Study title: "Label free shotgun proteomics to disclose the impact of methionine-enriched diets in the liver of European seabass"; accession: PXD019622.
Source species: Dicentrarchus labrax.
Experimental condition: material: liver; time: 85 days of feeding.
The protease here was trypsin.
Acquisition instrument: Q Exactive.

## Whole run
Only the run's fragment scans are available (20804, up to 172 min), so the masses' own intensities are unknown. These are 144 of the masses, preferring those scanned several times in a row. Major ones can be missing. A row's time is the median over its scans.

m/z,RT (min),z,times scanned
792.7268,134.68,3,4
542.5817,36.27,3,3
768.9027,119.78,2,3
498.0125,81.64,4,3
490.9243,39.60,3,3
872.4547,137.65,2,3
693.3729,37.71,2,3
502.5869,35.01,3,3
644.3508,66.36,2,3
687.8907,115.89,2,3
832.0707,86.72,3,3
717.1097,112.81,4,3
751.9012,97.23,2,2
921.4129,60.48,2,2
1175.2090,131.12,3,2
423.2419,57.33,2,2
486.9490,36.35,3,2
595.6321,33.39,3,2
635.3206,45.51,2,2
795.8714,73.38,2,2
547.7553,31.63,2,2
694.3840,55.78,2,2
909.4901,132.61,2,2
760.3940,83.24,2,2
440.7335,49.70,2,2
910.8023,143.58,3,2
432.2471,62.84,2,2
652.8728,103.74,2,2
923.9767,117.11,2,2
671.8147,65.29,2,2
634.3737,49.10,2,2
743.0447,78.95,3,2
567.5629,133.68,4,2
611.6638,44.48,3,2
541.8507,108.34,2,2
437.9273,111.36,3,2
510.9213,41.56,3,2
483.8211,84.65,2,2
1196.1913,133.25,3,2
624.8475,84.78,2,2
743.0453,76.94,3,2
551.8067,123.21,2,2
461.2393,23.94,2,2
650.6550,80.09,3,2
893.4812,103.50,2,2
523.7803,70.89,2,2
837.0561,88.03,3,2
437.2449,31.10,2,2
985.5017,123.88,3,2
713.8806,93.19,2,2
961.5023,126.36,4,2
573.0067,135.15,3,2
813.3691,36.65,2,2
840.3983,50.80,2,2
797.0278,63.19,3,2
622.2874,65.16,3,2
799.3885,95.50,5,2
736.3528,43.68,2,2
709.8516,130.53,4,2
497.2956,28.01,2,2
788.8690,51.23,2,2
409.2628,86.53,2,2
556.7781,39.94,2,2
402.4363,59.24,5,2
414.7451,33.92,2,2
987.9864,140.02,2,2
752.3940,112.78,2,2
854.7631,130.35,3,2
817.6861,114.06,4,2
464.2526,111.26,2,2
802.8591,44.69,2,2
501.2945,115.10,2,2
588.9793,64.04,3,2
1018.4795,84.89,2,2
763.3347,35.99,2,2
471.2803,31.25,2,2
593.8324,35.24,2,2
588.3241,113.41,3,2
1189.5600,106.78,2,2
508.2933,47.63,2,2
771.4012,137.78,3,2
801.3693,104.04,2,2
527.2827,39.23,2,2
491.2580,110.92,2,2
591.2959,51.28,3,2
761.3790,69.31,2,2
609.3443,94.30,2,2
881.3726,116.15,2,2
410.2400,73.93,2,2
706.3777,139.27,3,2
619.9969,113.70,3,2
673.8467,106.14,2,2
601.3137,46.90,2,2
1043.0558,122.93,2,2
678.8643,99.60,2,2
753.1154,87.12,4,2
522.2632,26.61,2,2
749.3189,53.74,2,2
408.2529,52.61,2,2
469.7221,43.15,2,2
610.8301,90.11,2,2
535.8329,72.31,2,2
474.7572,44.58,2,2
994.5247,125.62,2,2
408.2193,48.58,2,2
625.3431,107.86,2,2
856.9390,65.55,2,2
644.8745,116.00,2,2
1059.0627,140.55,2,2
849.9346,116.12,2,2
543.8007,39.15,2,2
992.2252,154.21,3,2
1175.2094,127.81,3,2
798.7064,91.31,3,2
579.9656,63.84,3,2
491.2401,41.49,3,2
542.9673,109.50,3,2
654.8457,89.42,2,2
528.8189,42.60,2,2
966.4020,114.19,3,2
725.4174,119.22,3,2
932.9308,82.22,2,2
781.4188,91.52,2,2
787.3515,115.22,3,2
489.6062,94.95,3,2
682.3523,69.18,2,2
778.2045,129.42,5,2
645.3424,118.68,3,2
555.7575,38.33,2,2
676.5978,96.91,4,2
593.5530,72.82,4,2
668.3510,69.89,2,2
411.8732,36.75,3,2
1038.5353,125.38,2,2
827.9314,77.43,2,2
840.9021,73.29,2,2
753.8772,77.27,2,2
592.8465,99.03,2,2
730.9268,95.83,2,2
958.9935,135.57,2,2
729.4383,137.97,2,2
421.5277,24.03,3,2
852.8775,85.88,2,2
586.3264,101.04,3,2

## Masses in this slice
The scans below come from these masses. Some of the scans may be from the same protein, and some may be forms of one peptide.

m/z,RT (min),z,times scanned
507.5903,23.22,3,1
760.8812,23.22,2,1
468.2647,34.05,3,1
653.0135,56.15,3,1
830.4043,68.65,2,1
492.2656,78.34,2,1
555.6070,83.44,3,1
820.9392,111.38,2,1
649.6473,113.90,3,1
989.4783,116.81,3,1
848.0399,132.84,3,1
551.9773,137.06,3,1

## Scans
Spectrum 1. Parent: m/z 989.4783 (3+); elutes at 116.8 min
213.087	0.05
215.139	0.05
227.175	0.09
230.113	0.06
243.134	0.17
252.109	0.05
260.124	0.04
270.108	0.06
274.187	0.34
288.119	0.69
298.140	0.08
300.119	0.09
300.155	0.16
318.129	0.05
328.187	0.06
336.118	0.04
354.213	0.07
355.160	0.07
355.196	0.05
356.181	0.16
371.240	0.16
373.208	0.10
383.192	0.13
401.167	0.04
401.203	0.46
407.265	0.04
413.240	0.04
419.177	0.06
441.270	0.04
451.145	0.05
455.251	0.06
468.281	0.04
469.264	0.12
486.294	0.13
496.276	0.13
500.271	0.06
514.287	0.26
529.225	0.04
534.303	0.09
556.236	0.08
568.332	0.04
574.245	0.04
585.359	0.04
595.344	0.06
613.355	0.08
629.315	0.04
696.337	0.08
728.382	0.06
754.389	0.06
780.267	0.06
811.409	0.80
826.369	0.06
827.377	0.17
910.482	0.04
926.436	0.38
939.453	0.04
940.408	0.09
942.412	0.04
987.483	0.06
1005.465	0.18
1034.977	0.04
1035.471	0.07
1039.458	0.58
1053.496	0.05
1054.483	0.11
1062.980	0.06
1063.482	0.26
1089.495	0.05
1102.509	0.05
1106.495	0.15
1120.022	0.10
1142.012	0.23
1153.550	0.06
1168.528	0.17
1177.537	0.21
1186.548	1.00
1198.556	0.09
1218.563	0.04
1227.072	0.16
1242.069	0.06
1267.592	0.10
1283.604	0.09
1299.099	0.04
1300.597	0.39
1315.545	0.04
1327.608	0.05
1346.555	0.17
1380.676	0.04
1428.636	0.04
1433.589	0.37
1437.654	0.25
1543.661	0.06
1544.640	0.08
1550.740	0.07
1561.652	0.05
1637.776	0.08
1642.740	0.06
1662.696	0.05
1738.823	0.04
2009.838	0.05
Fragment ions: no ion series assigned
Peptide candidates: unassigned

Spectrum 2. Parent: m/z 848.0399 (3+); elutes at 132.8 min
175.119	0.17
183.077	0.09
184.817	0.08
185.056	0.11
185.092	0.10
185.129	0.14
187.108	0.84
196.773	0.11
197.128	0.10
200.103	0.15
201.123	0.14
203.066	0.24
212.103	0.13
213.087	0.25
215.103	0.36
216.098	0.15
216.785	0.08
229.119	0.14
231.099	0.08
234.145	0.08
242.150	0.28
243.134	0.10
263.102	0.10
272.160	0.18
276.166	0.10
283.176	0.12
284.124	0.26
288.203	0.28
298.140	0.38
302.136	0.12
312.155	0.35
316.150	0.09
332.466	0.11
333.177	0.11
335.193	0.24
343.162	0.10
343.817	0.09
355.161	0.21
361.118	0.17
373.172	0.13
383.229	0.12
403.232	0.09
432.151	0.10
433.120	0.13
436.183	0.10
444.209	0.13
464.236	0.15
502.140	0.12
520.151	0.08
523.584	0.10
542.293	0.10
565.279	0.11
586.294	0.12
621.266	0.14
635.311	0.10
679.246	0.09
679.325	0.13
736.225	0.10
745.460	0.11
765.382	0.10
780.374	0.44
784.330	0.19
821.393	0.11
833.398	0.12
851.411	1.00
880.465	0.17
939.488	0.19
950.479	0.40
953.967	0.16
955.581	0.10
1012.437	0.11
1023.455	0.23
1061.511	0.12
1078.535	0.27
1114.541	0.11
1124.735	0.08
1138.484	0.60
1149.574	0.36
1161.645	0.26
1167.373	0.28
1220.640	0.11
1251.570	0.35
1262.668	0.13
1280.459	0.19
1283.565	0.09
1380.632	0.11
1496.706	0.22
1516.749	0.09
Fragment ions: 185.056 (b2-H2O); 203.066 (b2); 234.145 (y2); 272.160 (internal-VAT); 335.193 (y3); 343.162 (internal-NDI); 361.118 (internal-MND); 432.151 (internal-AMND); 433.120 (b4); 464.236 (y4); 502.140 (b5-H2O); 520.151 (b5); 565.279 (y5); 679.325 (y6); 736.225 (b7); 780.374 (y7); 833.398 (y8-H2O); 851.411 (y8); 950.479 (y9); 1061.511 (y10-NH3); 1078.535 (y10); 1149.574 (y11); 1167.373 (b11); 1262.668 (y12); 1280.459 (b12)
Peptide candidates:
1. SDDDSSEAMNDILAQVATNTETSK | very strong, 99%

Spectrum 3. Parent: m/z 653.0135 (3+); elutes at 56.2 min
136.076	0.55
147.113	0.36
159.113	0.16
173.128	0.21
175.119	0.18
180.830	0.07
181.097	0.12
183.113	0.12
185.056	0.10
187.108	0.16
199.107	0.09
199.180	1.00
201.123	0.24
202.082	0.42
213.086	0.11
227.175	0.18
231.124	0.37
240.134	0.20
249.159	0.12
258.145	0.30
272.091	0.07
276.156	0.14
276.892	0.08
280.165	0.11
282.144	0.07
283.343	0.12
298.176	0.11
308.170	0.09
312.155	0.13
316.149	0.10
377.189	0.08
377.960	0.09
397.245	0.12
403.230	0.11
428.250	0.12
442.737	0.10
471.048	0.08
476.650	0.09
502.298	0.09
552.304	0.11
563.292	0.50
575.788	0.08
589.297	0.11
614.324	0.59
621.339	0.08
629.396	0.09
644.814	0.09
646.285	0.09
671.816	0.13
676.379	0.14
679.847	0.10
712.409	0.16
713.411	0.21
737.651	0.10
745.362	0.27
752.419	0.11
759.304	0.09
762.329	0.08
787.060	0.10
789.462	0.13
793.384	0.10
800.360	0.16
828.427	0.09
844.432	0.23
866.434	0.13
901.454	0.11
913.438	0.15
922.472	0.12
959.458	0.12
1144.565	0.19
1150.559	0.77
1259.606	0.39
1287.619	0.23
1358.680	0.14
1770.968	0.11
Fragment ions: 136.076 (imm Y); 147.113 (y1); 199.180 (a2); 227.175 (b2); 258.145 (y2-H2O); 276.156 (y2); 316.149 (internal-SVE); 552.304 (y4); 575.788 (y10(2+)); 752.419 (y6); 789.462 (b7-H2O); 922.472 (y16(2+)); 1150.559 (y10); 1287.619 (y11)
Peptide candidates:
1. IISVEKHPDADSLYLEK | very strong, 99%

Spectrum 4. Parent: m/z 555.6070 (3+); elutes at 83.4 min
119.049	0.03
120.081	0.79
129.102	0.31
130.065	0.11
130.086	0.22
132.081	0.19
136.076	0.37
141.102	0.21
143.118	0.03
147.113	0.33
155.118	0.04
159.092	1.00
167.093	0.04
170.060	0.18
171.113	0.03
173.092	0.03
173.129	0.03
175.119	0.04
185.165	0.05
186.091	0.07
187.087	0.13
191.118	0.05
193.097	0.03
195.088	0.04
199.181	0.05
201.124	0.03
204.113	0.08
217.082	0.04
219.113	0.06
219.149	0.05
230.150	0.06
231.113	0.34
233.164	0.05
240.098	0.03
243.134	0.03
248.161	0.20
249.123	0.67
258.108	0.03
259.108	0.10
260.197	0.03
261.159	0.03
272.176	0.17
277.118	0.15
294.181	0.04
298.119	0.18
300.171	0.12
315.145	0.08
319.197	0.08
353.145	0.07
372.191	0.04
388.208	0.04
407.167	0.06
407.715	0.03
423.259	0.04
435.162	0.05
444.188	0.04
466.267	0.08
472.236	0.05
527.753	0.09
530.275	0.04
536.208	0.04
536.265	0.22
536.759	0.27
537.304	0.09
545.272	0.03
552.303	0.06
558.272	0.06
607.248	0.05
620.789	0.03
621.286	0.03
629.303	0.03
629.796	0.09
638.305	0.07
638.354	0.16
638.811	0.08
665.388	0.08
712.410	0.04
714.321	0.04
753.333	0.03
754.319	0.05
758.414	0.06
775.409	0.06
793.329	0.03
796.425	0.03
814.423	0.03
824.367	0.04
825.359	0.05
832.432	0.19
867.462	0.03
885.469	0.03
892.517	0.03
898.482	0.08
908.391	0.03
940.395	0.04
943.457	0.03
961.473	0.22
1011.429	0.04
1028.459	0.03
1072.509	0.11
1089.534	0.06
Fragment ions: 120.081 (imm F); 129.102 (y1-H2O); 130.086 (y1-NH3); 147.113 (y1); 159.092 (imm W); 167.093 (internal-GH-CO); 173.092 (internal-TA); 191.118 (internal-AF-CO); 195.088 (internal-GH); 219.113 (internal-AF); 230.150 (y2-H2O); 233.164 (internal-FL-CO); 240.098 (internal-QE-H2O); 248.161 (y2); 249.123 (a2); 258.108 (internal-QE); 259.108 (b2-H2O); 261.159 (internal-FL); 272.176 (internal-LW-CO); 277.118 (b2); 300.171 (internal-LW); 315.145 (internal-WQ); 319.197 (y3); 372.191 (b3-H2O); 388.208 (y7(2+)); 407.715 (y8-H2O(2+)); 444.188 (internal-WQE); 466.267 (y4); 472.236 (y9-H2O(2+)); 536.265 (y10-H2O(2+)); 536.759 (y10-NH3(2+)); 537.304 (y5); 545.272 (y10(2+)); 558.272 (b4-H2O); 629.303 (y11-H2O(2+)); 629.796 (y11-NH3(2+)); 638.305 (y11(2+)); 638.354 (y6); 638.811 (y11(2+) iso1); 775.409 (y7); 814.423 (y8-H2O); 832.432 (y8); 943.457 (y9-H2O); 961.473 (y9); 1072.509 (y10-NH3); 1089.534 (y10)
Peptide candidates:
1. EFLWQEGHTAFATK | very strong, 99%
Probably mixed in: EDAMIEYLK, 2+, precursor 556.27. Ions: 260.197 (y2); 423.259 (y3); 552.303 (y4); 665.388 (y5); 796.425 (y6); 867.462 (y7)

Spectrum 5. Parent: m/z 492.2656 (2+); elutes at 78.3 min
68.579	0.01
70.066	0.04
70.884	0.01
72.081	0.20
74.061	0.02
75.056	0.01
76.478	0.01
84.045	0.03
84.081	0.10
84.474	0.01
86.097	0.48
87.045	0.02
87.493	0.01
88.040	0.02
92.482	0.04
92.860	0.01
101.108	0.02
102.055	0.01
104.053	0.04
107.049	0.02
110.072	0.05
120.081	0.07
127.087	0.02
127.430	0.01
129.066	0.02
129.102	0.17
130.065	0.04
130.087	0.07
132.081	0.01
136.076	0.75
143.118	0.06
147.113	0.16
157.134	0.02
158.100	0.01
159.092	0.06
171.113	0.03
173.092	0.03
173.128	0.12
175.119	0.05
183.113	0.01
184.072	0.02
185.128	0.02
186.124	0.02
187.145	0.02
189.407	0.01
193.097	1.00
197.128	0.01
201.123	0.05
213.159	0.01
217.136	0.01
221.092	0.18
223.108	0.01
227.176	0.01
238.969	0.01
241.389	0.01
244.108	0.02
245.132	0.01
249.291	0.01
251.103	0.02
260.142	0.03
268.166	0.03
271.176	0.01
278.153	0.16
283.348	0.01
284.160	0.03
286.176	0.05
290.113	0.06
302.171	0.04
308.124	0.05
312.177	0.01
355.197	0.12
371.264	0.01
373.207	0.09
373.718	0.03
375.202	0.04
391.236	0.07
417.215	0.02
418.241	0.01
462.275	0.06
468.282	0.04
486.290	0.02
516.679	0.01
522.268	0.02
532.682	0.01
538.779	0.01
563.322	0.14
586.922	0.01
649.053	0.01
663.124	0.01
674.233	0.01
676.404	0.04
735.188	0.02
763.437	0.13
Fragment ions: 74.061 (imm T); 84.081 (imm K-NH3); 86.097 (imm L/I); 101.108 (imm K); 104.053 (imm M); 129.102 (y1-H2O); 130.087 (y1-NH3); 136.076 (imm Y); 147.113 (y1); 157.134 (internal-AI-CO); 173.092 (internal-TA); 173.128 (internal-SL-CO); 183.113 (internal-SL-H2O); 185.128 (internal-AI); 193.097 (a2); 201.123 (internal-SL); 217.136 (internal-IM-CO); 221.092 (b2); 223.108 (internal-YS-CO); 245.132 (internal-IM); 251.103 (internal-YS); 260.142 (y2-H2O); 268.166 (internal-LTA-H2O); 278.153 (y2); 284.160 (internal-SLT-H2O); 286.176 (internal-LTA); 290.113 (b3-H2O); 302.171 (internal-SLT); 308.124 (b3); 373.207 (internal-SLTA); 391.236 (y3); 417.215 (internal-TAIM); 462.275 (y4); 563.322 (y5); 676.404 (y6); 763.437 (y7)
Peptide candidates:
1. GYSLTAIMK | very strong, 99%

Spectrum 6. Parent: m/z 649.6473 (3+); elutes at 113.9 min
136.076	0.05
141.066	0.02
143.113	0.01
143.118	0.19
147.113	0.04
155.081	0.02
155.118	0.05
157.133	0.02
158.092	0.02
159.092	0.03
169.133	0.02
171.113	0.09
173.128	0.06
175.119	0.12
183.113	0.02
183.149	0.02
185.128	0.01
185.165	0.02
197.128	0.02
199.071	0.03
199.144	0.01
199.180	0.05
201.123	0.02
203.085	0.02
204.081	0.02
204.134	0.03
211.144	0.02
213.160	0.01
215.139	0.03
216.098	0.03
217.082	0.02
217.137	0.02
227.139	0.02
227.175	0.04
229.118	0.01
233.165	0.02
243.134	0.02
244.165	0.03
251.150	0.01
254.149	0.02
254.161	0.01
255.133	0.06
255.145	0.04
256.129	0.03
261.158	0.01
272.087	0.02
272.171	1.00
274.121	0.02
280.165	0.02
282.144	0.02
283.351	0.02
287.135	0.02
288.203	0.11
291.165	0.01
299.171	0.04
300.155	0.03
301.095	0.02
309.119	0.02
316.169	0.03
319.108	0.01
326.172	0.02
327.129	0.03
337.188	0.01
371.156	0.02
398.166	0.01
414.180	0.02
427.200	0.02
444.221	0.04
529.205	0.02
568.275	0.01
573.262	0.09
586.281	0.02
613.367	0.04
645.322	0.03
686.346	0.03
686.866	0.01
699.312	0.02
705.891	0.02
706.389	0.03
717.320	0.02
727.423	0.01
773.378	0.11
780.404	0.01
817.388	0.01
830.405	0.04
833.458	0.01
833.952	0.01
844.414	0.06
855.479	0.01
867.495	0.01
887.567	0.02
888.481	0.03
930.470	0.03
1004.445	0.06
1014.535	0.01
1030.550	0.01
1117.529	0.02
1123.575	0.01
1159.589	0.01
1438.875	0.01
Fragment ions: 143.118 (a2); 158.092 (y1-NH3); 171.113 (b2); 173.128 (internal-SI-CO); 175.119 (y1); 183.113 (internal-SI-H2O); 199.071 (internal-ES-H2O); 199.180 (internal-LL-CO); 201.123 (internal-SI); 203.085 (internal-AM); 215.139 (internal-IE-CO); 216.098 (internal-SQ); 217.082 (internal-ES); 227.175 (internal-LL); 243.134 (internal-IE); 254.161 (y2-H2O); 255.145 (y2-NH3); 272.171 (y2); 274.121 (internal-LC[Carbamidomethyl]); 282.144 (b3-H2O); 287.135 (y5(2+)); 300.155 (b3); 301.095 (internal-C[Carbamidomethyl]AS-H2O); 316.169 (internal-AML); 319.108 (internal-C[Carbamidomethyl]AS); 444.221 (y4); 568.275 (b6-H2O); 573.262 (y5); 586.281 (b6); 686.346 (y6); 699.312 (b7-H2O); 717.320 (b7); 773.378 (y7); 830.405 (b8); 844.414 (y8); 1004.445 (y9); 1117.529 (y10)
Peptide candidates:
1. GIESQAMLLC[Carbamidomethyl]ASIEGDPR | very strong, 99%

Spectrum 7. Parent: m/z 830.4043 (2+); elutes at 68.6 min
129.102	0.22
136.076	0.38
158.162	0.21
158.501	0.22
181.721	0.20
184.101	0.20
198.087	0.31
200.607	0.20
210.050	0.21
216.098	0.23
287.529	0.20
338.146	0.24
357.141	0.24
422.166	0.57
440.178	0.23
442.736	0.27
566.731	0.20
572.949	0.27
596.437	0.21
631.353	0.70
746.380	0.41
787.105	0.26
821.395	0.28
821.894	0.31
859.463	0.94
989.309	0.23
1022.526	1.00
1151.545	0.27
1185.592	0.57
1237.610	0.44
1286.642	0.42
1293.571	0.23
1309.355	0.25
Fragment ions: 136.076 (imm Y); 198.087 (b2-H2O); 216.098 (b2); 357.141 (b4-NH3); 631.353 (y5); 746.380 (y6); 821.395 (precursor-H2O(2+)); 821.894 (precursor-NH3(2+)); 859.463 (y7); 1022.526 (y8); 1185.592 (y9); 1286.642 (y10)
Peptide candidates:
1. QSGTTYYIDTNQLR | very strong, 99%

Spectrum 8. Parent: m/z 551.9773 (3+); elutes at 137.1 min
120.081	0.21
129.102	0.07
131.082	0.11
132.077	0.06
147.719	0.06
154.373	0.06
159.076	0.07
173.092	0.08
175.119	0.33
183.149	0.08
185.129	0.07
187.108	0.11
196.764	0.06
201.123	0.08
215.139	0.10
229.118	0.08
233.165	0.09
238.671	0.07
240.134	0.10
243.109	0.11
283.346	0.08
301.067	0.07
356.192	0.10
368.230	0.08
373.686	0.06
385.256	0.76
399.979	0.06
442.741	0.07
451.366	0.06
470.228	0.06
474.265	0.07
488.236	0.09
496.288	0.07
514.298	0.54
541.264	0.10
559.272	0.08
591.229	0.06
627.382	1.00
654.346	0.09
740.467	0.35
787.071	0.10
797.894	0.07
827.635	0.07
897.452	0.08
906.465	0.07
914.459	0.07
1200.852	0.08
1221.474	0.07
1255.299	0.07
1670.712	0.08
Fragment ions: 131.082 (a2); 159.076 (b2); 173.092 (internal-TA); 175.119 (y1); 185.129 (internal-AL); 187.108 (internal-SV); 201.123 (internal-VE-CO); 229.118 (internal-VE); 240.134 (b3-H2O); 243.109 (internal-NQ); 356.192 (internal-LNQ); 368.230 (y3-NH3); 385.256 (y3); 470.228 (b5-H2O); 488.236 (b5); 496.288 (y4-H2O); 514.298 (y4); 541.264 (b6-H2O); 559.272 (b6); 627.382 (y5); 654.346 (b7-H2O); 740.467 (y6); 914.459 (b9)
Peptide candidates:
1. ASVETALNQLLEPIR | very strong, 99%

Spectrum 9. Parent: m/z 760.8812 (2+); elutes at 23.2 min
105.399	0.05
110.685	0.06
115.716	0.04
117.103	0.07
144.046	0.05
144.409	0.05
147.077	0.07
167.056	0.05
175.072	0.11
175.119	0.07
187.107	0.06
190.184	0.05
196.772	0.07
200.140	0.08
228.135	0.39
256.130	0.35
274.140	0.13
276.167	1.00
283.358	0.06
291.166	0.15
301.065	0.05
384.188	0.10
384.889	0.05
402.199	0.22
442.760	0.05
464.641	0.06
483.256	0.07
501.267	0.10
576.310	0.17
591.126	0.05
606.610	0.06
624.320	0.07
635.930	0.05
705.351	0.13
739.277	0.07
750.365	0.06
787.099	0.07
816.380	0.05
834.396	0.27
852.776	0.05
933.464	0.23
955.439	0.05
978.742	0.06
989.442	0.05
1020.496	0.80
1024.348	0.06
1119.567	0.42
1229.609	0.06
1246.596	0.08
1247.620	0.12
Fragment ions: 147.077 (a2); 175.072 (b2); 175.119 (y1); 187.107 (internal-SV); 200.140 (internal-VQ-CO); 228.135 (internal-VQ); 256.130 (b3-H2O); 274.140 (b3); 276.167 (y2); 384.188 (b4-H2O); 402.199 (b4); 483.256 (b5-H2O); 501.267 (b5); 576.310 (y5); 624.320 (y11(2+)); 705.351 (y6); 816.380 (y7-H2O); 834.396 (y7); 933.464 (y8); 1020.496 (y9); 1119.567 (y10); 1229.609 (y11-H2O); 1247.620 (y11)
Peptide candidates:
1. SSVQVSVEEGKDTR | very strong, 99%

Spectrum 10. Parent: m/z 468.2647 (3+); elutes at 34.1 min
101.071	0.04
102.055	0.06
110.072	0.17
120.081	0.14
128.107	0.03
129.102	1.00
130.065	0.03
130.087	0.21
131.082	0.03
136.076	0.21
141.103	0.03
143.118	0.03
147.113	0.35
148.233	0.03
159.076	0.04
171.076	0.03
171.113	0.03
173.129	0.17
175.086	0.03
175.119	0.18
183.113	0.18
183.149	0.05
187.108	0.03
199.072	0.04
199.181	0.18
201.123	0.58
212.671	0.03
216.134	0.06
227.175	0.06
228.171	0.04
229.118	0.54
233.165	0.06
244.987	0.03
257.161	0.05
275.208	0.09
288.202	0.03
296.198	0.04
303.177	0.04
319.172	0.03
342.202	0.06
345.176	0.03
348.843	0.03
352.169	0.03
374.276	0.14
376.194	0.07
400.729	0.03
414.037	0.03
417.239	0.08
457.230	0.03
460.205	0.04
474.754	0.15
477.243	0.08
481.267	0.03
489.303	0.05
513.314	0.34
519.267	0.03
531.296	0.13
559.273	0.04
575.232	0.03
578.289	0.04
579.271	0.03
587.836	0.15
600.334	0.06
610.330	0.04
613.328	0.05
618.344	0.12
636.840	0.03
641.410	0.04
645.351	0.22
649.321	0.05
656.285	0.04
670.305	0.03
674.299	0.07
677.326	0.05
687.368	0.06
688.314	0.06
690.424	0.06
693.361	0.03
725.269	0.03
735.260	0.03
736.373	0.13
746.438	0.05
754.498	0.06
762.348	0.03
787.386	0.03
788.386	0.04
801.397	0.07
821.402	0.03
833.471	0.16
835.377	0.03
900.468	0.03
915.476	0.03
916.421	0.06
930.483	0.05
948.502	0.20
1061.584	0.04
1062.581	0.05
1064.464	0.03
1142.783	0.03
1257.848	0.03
Fragment ions: 102.055 (imm E); 129.102 (y1-H2O); 130.087 (y1-NH3); 147.113 (y1); 201.123 (a2); 229.118 (b2); 275.208 (y2); 342.202 (b3); 345.176 (internal-SKE); 374.276 (y3); 417.239 (y7(2+)); 457.230 (internal-DLLD); 460.205 (internal-DSKE); 474.754 (y8(2+)); 489.303 (y4); 531.296 (y9(2+)); 587.836 (y10(2+)); 600.334 (y5-H2O); 618.344 (y5); 636.840 (y11-NH3(2+)); 645.351 (y11(2+)); 746.438 (y6); 833.471 (y7); 930.483 (y8-H2O); 948.502 (y8); 1061.584 (y9); 1062.581 (y9 iso1)
Peptide candidates:
1. IDLLDSKEDVKK | very strong, 99%

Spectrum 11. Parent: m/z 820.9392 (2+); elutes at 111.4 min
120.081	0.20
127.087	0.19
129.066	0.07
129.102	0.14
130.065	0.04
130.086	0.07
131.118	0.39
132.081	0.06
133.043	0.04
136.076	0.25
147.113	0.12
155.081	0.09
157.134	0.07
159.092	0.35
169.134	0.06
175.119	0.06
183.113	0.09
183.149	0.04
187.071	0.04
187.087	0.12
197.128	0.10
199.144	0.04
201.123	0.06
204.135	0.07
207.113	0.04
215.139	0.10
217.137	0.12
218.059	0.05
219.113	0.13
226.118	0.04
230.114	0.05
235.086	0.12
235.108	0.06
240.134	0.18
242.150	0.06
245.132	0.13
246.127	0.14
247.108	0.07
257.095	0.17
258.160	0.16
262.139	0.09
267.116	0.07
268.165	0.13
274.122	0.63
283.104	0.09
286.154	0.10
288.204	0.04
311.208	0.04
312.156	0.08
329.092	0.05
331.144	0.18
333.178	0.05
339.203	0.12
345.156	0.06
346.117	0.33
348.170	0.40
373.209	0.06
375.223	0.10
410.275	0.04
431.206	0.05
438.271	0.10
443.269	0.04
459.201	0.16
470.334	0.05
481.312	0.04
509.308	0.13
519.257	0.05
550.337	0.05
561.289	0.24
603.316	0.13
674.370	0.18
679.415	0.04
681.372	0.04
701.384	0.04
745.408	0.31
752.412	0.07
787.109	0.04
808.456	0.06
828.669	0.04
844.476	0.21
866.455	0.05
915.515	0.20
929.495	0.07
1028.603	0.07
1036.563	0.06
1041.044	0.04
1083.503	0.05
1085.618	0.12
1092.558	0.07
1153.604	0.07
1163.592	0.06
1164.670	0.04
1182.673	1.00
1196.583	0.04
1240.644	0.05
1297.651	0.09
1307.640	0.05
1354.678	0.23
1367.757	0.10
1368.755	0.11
Fragment ions: 129.102 (y1-H2O); 130.086 (y1-NH3); 133.043 (imm C(cam)); 147.113 (y1); 242.150 (internal-GLA); 246.127 (a2); 262.139 (y2); 268.165 (internal-PGL); 274.122 (b2); 331.144 (b3); 339.203 (internal-PGLA); 346.117 (internal-C[Carbamidomethyl]GQ); 375.223 (y3); 431.206 (a4); 438.271 (internal-PGLAV); 459.201 (b4); 509.308 (internal-PGLAVA); 561.289 (y5); 674.370 (y6); 745.408 (y7); 844.476 (y8); 915.515 (y9); 1028.603 (y10); 1085.618 (y11); 1164.670 (y12-H2O); 1182.673 (y12); 1367.757 (y14); 1368.755 (y14 iso1)
Peptide candidates:
1. LC[Carbamidomethyl]GQPGLAVALGELDK | very strong, 99%
Probably mixed in: EISFAYEVLTNPEK, 2+, precursor 820.41. Ions: 373.209 (y3); 701.384 (y6); 929.495 (y8); 1092.558 (y9); 1163.592 (y10)

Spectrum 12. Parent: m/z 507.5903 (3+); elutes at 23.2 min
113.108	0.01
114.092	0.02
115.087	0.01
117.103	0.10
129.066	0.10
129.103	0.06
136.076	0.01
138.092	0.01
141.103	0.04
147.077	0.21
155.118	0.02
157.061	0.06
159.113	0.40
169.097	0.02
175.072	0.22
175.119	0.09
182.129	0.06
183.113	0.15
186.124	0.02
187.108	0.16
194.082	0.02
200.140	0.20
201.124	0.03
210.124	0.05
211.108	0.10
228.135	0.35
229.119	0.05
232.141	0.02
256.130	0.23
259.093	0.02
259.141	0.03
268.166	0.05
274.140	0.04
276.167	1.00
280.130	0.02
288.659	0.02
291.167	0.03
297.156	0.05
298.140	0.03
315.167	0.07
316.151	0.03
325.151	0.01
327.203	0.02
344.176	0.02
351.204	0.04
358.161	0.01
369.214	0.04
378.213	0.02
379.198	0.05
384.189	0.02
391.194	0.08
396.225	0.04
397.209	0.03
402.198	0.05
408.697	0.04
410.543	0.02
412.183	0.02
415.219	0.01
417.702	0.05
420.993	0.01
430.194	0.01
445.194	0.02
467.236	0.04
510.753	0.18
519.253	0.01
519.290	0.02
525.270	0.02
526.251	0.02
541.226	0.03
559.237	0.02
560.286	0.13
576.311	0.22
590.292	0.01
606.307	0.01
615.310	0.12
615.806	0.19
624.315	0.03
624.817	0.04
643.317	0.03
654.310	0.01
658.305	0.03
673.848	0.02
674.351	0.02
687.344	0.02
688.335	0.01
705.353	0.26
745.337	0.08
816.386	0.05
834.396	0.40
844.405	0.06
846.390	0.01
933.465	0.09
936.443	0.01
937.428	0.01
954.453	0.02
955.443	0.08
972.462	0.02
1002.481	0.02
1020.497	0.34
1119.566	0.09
The same neutral mass as scan 9, in a different charge state and at about the same time. Shared peaks include that scan's y2, y5, y6, y7, y8, y9, y10 and y11(2+).
Fragment ions: 147.077 (a2); 157.061 (b2-H2O); 159.113 (internal-SV-CO); 169.097 (internal-SV-H2O); 175.072 (b2); 175.119 (y1); 186.124 (internal-GK); 187.108 (internal-SV); 200.140 (internal-VQ-CO); 201.124 (internal-VE-CO); 211.108 (internal-VE-H2O); 228.135 (internal-VQ); 229.119 (internal-VE); 256.130 (b3-H2O); 259.093 (internal-EE); 259.141 (y2-NH3); 274.140 (b3); 276.167 (y2); 288.659 (y5(2+)); 297.156 (internal-SVQ-H2O); 298.140 (internal-SVE-H2O); 315.167 (internal-SVQ); 316.151 (internal-SVE); 327.203 (internal-VQV); 344.176 (y6-H2O(2+)); 358.161 (internal-VEE); 384.189 (b4-H2O); 391.194 (y3); 402.198 (b4); 408.697 (y7-H2O(2+)); 415.219 (internal-VSVE); 417.702 (y7(2+)); 430.194 (internal-EGKD); 445.194 (internal-SVEE); 467.236 (y8(2+)); 510.753 (y9(2+)); 519.290 (y4); 560.286 (y10(2+)); 576.311 (y5); 615.310 (y11-H2O(2+)); 615.806 (y11-NH3(2+)); 624.315 (y11(2+)); 624.817 (y11(2+) iso1); 673.848 (y12(2+)); 674.351 (y12(2+) iso1); 687.344 (y6-H2O); 705.353 (y6); 816.386 (y7-H2O); 834.396 (y7); 933.465 (y8); 1002.481 (b10); 1020.497 (y9); 1119.566 (y10)
Peptide candidates:
1. SSVQVSVEEGKDTR | very strong, 99%

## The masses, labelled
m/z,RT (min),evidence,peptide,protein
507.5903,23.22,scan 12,SSVQVSVEEGKDTR,eprs1
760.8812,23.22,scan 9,SSVQVSVEEGKDTR,eprs1
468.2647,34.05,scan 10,IDLLDSKEDVKK,yars1
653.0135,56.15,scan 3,IISVEKHPDADSLYLEK,yars1
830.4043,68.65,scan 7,QSGTTYYIDTNQLR,actl6a
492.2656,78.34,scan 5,GYSLTAIMK,ap1g1
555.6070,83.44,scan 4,EFLWQEGHTAFATK,eprs1
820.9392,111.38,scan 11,LC[Carbamidomethyl]GQPGLAVALGELDK,eprs1
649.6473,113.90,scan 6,GIESQAMLLC[Carbamidomethyl]ASIEGDPR,yars1
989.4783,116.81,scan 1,unlabelled,-
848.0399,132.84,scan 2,SDDDSSEAMNDILAQVATNTETSK,ap1g1
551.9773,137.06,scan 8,ASVETALNQLLEPIR,yars1

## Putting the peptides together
- Scans 2 and 5: 2 peptides of AP-1 complex subunit gamma (ap1g1, A0A8C4HCM4). These scans cover residues 262-285 and 527-535 of its 822 residues.
- Scans 3, 6, 8 and 10: 4 peptides of Tyrosine--tRNA ligase (yars1, A0A8C4F954). These scans cover residues 232-243, 311-325, 381-397 and 439-456 of its 534 residues.
- Scans 4, 9, 11 and 12: 3 peptides of Bifunctional glutamate/proline--tRNA ligase (eprs1, A0A8C4NRT5). These scans cover residues 25-38, 88-103 and 1341-1354 of its 1687 residues.